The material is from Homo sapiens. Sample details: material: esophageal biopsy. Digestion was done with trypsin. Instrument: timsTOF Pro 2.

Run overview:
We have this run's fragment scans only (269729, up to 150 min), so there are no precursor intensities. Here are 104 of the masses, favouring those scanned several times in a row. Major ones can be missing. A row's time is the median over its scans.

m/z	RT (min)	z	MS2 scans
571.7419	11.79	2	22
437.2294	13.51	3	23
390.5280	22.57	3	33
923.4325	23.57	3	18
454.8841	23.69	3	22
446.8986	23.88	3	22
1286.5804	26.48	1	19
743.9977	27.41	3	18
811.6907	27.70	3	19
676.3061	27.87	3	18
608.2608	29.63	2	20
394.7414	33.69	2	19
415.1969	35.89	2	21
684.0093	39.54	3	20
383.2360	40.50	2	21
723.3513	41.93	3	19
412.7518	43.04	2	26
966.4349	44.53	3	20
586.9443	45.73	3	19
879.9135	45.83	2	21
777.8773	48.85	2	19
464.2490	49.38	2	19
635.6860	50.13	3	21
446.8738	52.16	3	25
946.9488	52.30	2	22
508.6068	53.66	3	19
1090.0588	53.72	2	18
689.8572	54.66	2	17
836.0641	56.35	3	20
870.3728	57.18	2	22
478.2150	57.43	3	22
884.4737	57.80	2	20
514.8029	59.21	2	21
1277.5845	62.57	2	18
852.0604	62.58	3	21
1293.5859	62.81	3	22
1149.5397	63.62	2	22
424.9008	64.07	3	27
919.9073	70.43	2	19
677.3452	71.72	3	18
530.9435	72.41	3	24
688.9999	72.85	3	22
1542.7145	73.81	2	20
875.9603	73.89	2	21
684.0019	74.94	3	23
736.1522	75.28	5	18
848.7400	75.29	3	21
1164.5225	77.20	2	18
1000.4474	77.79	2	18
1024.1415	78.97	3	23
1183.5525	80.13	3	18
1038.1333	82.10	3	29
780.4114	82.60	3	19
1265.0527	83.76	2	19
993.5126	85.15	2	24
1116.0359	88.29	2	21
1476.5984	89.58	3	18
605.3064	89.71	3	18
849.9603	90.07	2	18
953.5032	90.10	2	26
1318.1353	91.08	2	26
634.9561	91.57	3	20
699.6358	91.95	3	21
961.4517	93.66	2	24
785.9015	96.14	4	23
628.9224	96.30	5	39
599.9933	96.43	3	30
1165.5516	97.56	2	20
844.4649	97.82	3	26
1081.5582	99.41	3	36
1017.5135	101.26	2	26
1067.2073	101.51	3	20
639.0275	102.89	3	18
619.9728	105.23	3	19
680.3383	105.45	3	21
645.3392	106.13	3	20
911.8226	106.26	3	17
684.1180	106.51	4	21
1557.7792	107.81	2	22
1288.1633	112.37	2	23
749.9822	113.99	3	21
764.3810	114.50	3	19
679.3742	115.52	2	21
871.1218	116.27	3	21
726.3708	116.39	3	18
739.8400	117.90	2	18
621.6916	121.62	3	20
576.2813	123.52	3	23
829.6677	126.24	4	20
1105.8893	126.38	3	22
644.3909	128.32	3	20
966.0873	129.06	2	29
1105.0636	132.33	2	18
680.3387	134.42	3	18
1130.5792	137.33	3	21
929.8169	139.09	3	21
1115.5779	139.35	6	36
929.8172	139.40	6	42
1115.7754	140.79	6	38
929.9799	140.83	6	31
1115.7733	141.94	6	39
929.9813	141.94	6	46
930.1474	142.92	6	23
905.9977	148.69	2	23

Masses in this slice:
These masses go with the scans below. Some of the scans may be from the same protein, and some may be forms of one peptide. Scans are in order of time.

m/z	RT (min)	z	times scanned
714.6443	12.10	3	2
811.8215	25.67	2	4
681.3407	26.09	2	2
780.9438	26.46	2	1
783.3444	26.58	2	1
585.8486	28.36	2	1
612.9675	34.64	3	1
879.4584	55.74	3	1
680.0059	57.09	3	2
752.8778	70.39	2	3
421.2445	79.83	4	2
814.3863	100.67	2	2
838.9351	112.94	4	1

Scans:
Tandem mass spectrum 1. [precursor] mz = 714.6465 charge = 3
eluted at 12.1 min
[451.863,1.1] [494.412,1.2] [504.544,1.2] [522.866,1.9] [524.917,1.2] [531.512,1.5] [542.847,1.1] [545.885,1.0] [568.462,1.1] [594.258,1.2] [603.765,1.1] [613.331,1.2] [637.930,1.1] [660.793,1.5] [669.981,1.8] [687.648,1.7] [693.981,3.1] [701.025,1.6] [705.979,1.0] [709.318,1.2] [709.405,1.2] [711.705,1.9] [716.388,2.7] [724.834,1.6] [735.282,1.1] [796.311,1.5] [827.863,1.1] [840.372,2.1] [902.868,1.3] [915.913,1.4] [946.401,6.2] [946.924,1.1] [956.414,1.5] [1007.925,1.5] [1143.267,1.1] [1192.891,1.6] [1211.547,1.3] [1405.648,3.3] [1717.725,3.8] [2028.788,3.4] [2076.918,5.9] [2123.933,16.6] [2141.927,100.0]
Fragment matches:
* 1717.73 = y16
* 902.87 = y17(2+) +S
* 946.40 = y18(2+) +S
* 840.37 = b15(2+)
* 594.26 = b11-NH3(2+)
* 2141.93 = p
Peptide: LHSSPQM[Oxidation]AAQHNM[Oxidation]VDDGSGK (60%)

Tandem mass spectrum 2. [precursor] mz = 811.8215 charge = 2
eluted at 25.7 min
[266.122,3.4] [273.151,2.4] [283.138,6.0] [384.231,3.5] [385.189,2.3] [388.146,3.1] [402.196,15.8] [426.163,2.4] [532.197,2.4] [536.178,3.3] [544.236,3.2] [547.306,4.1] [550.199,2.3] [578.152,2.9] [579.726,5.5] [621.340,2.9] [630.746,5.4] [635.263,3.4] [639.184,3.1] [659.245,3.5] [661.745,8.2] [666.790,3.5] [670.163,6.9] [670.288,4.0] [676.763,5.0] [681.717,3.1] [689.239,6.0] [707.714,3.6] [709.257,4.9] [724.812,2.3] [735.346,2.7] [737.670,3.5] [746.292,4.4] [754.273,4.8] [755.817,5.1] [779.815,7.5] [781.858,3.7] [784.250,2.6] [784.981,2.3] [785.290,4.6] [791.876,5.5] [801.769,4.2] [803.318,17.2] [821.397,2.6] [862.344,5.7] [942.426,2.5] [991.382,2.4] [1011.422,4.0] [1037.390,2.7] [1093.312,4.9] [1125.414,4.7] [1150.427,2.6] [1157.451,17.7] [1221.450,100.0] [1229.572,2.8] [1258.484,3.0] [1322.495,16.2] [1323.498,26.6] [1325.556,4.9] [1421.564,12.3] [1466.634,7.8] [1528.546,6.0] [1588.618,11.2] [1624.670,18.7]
Fragment matches:
* 862.34 = y6
* 1221.45 = y9 +PDM[Oxidation]
* 1322.50 = y10 +T
* 661.75 = y10(2+)
* 1421.56 = y11 +V
* 402.20 = b4
* 1150.43 = b10
* 1157.45 = y9-CH4SO
* 746.29 = y12-NH3(2+)
* 283.14 = b3-H2O
* 273.15 = a3
* 803.32 = p-NH3(2+)
Peptide: NSVTPDM[Oxidation]MEEM[Dioxidation]YK (20%) or NSVTPDM[Oxidation]M[Dioxidation]EEMYK (15%)
The site of the modification is ambiguous.

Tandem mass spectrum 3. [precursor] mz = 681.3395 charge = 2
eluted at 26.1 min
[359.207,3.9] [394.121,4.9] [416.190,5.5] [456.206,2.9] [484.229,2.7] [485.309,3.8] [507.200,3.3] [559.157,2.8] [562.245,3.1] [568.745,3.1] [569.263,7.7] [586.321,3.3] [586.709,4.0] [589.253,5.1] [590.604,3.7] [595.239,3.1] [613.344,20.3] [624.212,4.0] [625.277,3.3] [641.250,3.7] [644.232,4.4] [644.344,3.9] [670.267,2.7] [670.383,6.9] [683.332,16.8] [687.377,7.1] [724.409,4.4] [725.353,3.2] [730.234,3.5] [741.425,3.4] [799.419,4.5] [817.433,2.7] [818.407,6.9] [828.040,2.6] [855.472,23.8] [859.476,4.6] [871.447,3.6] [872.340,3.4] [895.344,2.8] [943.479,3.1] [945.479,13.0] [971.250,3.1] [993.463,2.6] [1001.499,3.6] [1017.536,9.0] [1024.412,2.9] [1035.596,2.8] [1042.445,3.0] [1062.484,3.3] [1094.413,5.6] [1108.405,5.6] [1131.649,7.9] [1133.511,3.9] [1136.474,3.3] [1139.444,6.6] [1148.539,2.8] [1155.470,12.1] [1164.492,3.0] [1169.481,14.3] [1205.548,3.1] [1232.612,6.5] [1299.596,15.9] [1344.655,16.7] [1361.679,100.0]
Fragment matches:
* 613.34 = y5
* 741.43 = y6 +K
* 855.47 = y8 +GG
* 1131.65 = y10 +YL
* 394.12 = b3 +DDY
* 507.20 = b4 +L
* 945.48 = b9
* 724.41 = y6-NH3
Peptide: DDYLGGKPVQNR (98%)

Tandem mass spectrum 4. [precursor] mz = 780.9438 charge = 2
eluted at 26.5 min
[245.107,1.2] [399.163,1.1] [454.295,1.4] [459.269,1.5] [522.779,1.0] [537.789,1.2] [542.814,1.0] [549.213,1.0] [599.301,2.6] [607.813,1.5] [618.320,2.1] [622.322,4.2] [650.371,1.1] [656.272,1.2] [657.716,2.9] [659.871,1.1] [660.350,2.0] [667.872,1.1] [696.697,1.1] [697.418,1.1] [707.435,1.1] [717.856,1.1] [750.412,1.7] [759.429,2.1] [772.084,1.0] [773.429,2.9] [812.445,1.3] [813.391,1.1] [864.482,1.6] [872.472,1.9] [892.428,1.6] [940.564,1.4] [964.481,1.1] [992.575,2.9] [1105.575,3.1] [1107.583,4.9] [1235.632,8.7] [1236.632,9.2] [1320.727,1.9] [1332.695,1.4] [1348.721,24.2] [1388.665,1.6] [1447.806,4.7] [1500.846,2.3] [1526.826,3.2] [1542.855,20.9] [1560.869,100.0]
Fragment matches:
* 622.32 = y5
* 750.41 = y6 +K
* 1107.58 = y9 +DKN
* 1235.63 = y10 +Q
* 618.32 = y10(2+)
* 1348.72 = y11 +I
* 1447.81 = y12 +V
* 454.30 = b4
* 697.42 = b6 +DK
* 542.81 = b9-H2O(2+)
* 1560.87 = p
* 1236.63 = y10 13C
Peptide: LVIQDKNKYNTPK (99%)

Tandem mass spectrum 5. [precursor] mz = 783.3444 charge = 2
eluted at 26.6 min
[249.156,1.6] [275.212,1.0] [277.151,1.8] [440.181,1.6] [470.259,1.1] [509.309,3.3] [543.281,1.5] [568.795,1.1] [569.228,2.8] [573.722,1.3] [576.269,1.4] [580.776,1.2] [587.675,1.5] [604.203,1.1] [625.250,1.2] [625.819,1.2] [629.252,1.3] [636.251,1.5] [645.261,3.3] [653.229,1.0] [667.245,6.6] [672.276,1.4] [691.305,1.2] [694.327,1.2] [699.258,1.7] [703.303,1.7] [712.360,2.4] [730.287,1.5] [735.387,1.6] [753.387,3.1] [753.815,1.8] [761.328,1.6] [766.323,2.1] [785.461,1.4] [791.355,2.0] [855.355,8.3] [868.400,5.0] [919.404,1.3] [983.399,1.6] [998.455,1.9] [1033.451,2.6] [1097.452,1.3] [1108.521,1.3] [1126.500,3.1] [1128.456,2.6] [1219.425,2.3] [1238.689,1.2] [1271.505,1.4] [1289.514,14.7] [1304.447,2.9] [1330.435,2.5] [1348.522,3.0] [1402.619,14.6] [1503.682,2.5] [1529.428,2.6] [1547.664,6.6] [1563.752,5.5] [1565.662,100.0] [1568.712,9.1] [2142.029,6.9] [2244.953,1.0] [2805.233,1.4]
Fragment matches:
* 275.21 = y2 +KK
* 509.31 = y4 +AY
* 753.39 = y6 +ED
* 868.40 = y7 +D
* 1126.50 = y9 +EE
* 1289.51 = y10 +M[Dioxidation]
* 645.26 = y10(2+)
* 1402.62 = y11 +L
* 277.15 = b2 +YL
* 440.18 = b3 +M[Dioxidation]
* 569.23 = b4 +E
* 1271.51 = y10-H2O
* 636.25 = y10-H2O(2+)
* 249.16 = a2
* 1565.66 = p
Peptide: YLM[Dioxidation]EEDEDAYKK (90%)

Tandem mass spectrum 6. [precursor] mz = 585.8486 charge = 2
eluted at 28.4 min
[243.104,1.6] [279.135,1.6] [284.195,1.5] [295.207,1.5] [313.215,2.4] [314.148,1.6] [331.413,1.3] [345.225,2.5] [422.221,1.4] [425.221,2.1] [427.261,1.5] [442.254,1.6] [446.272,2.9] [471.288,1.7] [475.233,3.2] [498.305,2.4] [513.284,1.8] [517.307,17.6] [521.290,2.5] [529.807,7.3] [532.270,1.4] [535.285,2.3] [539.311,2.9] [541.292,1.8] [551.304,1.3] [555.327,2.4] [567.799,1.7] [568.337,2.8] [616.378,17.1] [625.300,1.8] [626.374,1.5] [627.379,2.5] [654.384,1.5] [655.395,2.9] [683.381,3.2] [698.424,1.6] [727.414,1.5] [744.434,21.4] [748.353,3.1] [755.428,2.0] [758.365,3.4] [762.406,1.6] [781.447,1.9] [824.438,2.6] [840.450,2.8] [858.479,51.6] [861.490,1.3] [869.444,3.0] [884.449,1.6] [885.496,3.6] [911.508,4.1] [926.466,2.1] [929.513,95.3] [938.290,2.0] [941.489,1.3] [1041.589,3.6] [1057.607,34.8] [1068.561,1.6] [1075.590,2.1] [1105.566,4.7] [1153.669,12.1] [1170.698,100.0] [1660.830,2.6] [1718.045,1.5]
Fragment matches:
* 345.23 = y3 +GIR
* 446.27 = y4 +T
* 517.31 = y5 +A
* 616.38 = y6 +V
* 744.43 = y7 +Q
* 858.48 = y8 +N
* 929.51 = y9 +A
* 1057.61 = y10 +K
* 427.26 = b4
* 555.33 = b5 +Q
* 654.38 = b6 +V
* 442.25 = b9(2+) +ATG
* 727.41 = y7-NH3
* 911.51 = y9-H2O
* 295.21 = b3-H2O
* 1170.70 = p
* 314.15 = internal-ANQ
Peptide: LKANQVATGIR (99%)

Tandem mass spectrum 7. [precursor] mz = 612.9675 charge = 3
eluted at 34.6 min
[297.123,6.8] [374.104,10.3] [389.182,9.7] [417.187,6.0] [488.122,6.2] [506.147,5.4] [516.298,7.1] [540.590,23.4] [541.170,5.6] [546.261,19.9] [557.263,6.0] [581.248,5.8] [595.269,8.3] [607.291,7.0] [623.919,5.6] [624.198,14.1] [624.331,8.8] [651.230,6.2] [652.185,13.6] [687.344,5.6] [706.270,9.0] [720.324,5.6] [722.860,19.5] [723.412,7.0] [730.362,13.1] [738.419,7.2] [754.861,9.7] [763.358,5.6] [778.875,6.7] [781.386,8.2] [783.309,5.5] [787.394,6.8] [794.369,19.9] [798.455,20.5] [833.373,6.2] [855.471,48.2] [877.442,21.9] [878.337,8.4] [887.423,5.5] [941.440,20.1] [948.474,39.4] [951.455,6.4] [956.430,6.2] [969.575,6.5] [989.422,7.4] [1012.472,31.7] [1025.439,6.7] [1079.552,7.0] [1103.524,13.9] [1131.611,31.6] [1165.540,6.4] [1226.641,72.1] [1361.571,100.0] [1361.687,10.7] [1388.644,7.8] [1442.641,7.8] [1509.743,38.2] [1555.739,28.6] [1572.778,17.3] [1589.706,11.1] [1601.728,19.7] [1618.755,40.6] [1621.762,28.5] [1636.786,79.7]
Fragment matches:
* 516.30 = y4
* 798.46 = y7 +GKP
* 855.47 = y8 +G
* 1131.61 = y10 +YL
* 1361.69 = y12 +DD
* 754.86 = y13(2+) +M[Oxidation]
* 1636.79 = y14 +Q
* 546.26 = y14(3+)
* 706.27 = b6
* 722.86 = y13-CH4SO(2+)
* 1572.78 = y14-CH4SO
* 1618.76 = y14-H2O
* 607.29 = p-NH3(3+)
Peptide: TVQM[Oxidation]DDYLGGKPVQNR (75%)

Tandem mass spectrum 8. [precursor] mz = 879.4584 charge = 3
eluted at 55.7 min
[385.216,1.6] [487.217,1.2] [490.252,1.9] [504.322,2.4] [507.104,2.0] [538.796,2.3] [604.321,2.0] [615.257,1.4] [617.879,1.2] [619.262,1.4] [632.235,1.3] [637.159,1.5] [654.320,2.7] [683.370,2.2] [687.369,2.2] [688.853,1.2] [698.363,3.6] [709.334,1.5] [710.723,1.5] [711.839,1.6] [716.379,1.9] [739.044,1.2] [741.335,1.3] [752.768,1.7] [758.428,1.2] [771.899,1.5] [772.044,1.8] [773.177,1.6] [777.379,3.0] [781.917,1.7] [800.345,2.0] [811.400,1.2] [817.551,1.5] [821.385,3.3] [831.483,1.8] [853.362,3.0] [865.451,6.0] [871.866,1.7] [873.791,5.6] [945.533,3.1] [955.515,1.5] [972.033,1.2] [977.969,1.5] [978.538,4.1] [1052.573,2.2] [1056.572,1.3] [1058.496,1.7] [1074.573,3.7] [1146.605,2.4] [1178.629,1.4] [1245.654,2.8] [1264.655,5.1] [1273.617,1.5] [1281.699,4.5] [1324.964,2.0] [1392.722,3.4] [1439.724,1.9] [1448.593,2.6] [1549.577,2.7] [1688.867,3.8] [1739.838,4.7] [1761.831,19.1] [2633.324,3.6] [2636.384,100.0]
Fragment matches:
* 504.32 = y5
* 831.48 = y8 +VLD
* 945.53 = y10 +GG
* 1074.57 = y11 +E
* 865.45 = b9
* 978.54 = b10 +I
* 604.32 = b12(2+) +TQ
* 1264.66 = b13 +G
* 1392.72 = b14 +Q
* 781.92 = b16(2+) +VA
* 1245.65 = b26(2+)
* 1056.57 = y11-H2O
* 777.38 = b8-NH3
* 873.79 = p-NH3(3+)
* 2636.38 = p
Peptide: SPRPTSAPAITQGQVAEGGVLDASAKK (90%)

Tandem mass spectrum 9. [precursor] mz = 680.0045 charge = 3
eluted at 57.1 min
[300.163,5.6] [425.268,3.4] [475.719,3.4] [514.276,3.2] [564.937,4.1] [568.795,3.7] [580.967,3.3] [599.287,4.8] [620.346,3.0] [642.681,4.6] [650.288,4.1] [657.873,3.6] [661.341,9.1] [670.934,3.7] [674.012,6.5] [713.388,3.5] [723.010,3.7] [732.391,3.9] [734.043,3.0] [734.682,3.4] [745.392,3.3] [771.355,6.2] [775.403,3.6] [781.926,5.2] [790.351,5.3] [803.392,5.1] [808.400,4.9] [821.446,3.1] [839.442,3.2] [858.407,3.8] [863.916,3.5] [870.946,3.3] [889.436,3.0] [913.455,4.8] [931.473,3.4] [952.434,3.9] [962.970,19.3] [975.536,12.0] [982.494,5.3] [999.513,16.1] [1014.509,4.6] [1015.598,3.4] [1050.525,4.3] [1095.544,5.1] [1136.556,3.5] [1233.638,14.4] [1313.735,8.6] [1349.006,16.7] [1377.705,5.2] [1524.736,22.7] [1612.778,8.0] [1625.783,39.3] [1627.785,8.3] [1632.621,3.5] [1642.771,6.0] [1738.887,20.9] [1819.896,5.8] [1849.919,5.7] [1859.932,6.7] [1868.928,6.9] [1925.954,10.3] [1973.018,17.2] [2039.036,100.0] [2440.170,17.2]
Fragment matches:
* 803.39 = y9
* 999.51 = y11 +PV
* 1377.71 = y14 +QLH
* 1524.74 = y15 +M[Oxidation]
* 1625.78 = y16 +T
* 1738.89 = y17 +L
* 962.97 = y19(2+) +GE
* 514.28 = b5
* 1136.56 = b10
* 568.80 = b10(2+)
* 300.16 = y7-H2O(2+)
* 982.49 = y11-NH3
* 1849.92 = y18-H2O
* 771.36 = b7-H2O
* 674.01 = p-H2O(3+)
Peptide: LGELTM[Oxidation]QLHPVADSSPAGAK (90%)

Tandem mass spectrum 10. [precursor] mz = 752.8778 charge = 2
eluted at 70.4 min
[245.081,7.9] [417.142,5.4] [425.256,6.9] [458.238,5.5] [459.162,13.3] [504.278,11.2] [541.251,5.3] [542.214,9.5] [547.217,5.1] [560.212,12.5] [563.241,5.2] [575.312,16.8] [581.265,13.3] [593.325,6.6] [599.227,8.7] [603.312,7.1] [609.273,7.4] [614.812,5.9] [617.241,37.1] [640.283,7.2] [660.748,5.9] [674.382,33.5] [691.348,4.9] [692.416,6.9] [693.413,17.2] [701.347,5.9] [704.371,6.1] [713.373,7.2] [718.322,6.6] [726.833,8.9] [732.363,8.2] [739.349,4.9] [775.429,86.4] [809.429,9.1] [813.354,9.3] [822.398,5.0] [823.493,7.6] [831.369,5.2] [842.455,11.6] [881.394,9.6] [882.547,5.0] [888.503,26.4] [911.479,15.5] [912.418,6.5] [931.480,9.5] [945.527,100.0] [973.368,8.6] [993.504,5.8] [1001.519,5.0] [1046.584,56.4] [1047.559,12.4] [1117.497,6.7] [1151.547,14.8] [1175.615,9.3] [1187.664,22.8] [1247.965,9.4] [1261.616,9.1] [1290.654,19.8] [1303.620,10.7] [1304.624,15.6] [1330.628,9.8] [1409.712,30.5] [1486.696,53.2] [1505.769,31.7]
Fragment matches:
* 504.28 = y4
* 575.31 = y5 +A
* 674.38 = y6 +V
* 775.43 = y7 +T
* 888.50 = y8 +I
* 945.53 = y9 +G
* 1046.58 = y10 +T
* 1175.62 = y11 +E
* 1290.65 = y12 +D
* 560.21 = b5
* 617.24 = b6 +G
* 831.37 = b8 +IT
* 1330.63 = b13
* 542.21 = b5-H2O
* 599.23 = b6-H2O
* 813.35 = b8-H2O
* 912.42 = b9-H2O
Peptide: DVDETGITVASLER (99%)

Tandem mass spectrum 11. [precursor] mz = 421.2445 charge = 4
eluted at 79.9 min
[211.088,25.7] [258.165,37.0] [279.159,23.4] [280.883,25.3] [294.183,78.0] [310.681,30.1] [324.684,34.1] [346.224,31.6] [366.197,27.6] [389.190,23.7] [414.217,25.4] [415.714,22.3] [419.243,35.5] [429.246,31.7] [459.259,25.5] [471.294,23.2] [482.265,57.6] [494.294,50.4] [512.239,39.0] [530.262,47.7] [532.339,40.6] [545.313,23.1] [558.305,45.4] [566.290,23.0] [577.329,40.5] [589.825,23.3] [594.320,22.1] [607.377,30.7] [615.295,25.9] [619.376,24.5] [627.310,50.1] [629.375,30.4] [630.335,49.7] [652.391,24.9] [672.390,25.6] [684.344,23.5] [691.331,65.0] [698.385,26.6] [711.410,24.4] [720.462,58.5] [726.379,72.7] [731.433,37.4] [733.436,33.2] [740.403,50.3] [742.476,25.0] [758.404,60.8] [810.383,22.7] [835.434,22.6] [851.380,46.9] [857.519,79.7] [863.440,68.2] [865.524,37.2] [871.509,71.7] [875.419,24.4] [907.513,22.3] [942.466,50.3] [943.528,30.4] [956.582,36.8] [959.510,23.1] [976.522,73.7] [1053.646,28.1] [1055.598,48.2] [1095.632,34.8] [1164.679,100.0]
Fragment matches:
* 294.18 = y2 +FK
* 494.29 = y4 +SL
* 607.38 = y5 +L
* 720.46 = y6 +L
* 857.52 = y7 +H
* 956.58 = y8 +V
* 1053.65 = y9 +P
* 726.38 = b7
* 1164.68 = y10-H2O
* 482.27 = b5-H2O
Peptide: VSQGKEPVHLLSLFK (99%)

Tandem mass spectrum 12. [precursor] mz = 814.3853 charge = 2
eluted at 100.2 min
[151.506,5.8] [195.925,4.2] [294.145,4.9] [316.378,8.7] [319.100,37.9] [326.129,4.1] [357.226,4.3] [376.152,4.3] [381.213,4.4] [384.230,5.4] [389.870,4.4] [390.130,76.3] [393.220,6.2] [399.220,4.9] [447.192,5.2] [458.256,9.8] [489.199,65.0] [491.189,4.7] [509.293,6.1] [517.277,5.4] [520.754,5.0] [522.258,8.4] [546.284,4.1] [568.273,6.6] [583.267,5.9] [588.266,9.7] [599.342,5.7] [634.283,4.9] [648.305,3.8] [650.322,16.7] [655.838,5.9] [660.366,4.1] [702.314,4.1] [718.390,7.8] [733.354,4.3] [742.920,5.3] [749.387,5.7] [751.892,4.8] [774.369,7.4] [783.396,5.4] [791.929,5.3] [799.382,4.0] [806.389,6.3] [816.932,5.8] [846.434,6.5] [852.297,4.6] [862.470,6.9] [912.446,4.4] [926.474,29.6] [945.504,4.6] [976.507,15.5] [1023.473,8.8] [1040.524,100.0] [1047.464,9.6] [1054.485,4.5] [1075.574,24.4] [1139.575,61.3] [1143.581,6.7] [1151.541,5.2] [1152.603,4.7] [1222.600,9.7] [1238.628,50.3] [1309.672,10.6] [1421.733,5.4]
Fragment matches:
* 294.15 = y2 +M[Oxidation]K
* 393.22 = y3 +V
* 522.26 = y4 +E
* 650.32 = y5 +Q
* 926.47 = y7 +LY
* 1040.52 = y8 +N
* 520.75 = y8(2+)
* 1139.58 = y9 +V
* 1238.63 = y10 +V
* 1309.67 = y11 +A
* 319.10 = b2 +[Acetyl]-M[Oxidation]E
* 390.13 = b3 +A
* 489.20 = b4 +V
* 588.27 = b5 +V
* 702.31 = b6 +N
* 862.47 = y7-CH4SO
* 976.51 = y8-CH4SO
* 1023.47 = y8-NH3
* 1075.57 = y9-CH4SO
* 376.15 = internal-EVM[Oxidation]
* 399.22 = internal-EAVV
Peptide: [Acetyl]-M[Oxidation]EAVVNLYQEVM[Oxidation]K (99%)

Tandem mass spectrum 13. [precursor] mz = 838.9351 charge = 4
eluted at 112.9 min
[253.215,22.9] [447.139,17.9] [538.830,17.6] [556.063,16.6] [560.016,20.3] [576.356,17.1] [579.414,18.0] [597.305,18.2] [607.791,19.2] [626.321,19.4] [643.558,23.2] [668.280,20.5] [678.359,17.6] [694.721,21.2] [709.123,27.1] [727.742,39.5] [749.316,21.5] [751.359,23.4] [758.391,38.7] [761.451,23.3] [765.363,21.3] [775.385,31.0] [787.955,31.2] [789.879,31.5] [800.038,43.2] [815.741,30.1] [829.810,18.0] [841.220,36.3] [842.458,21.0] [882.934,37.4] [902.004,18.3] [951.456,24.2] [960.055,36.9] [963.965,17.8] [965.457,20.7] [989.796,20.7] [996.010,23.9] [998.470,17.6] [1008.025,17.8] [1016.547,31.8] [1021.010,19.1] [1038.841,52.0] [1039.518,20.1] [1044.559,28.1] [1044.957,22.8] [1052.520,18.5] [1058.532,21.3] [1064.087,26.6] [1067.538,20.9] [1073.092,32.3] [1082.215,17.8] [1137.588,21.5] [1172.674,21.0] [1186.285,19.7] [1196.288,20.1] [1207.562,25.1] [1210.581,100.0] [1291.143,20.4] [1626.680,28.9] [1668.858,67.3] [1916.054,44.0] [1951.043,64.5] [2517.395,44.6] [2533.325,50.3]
Fragment matches:
* 1016.55 = y9
* 758.39 = y14(2+)
* 1058.53 = b9
* 1951.04 = b18
* 1291.14 = b24(2+)
* 1668.86 = y16-NH3
* 1137.59 = b10-H2O
Peptide: LLEYM[Oxidation]AHIAPEVVGQVAIPMTGMINGNQAIR (60%)

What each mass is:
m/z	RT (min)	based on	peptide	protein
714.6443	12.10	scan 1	LHSSPQM[Oxidation]AAQHNM[Oxidation]VDDGSGK (uncertain)	SCIN, if the peptide is right
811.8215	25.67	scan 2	NSVTPDM[Oxidation]MEEM[Dioxidation]YK (only a guess)	RPL5, if the peptide is right
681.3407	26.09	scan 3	DDYLGGKPVQNR	SCIN
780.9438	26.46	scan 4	LVIQDKNKYNTPK	RPL5
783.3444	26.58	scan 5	YLM[Dioxidation]EEDEDAYKK	RPL5
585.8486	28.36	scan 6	LKANQVATGIR	SCIN
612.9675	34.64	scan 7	TVQM[Oxidation]DDYLGGKPVQNR (uncertain)	SCIN, if the peptide is right
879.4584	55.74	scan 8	SPRPTSAPAITQGQVAEGGVLDASAKK	EPB41
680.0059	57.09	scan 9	LGELTM[Oxidation]QLHPVADSSPAGAK	BACC1
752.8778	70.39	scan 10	DVDETGITVASLER	ZC3H15
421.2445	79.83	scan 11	VSQGKEPVHLLSLFK	SCIN
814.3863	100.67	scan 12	[Acetyl]-M[Oxidation]EAVVNLYQEVM[Oxidation]K	ELOVL1
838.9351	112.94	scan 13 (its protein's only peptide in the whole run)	LLEYM[Oxidation]AHIAPEVVGQVAIPMTGMINGNQAIR (uncertain)	BCL2L15, if the peptide is right (rests on one peptide)

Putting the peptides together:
- Scans 3, 6 and 11: 3 peptides of Scinderin (SCIN, Q9Y6U3). These scans cover residues 86-97, 188-198 and 473-487 of its 715 residues. Scans 1 and 7 may belong here too.
- Scans 4 and 5: 2 peptides of Large ribosomal subunit protein uL18 (RPL5, P46777). These scans cover residues 36-48 and 210-221 of its 297 residues. Scan 2 may belong here too.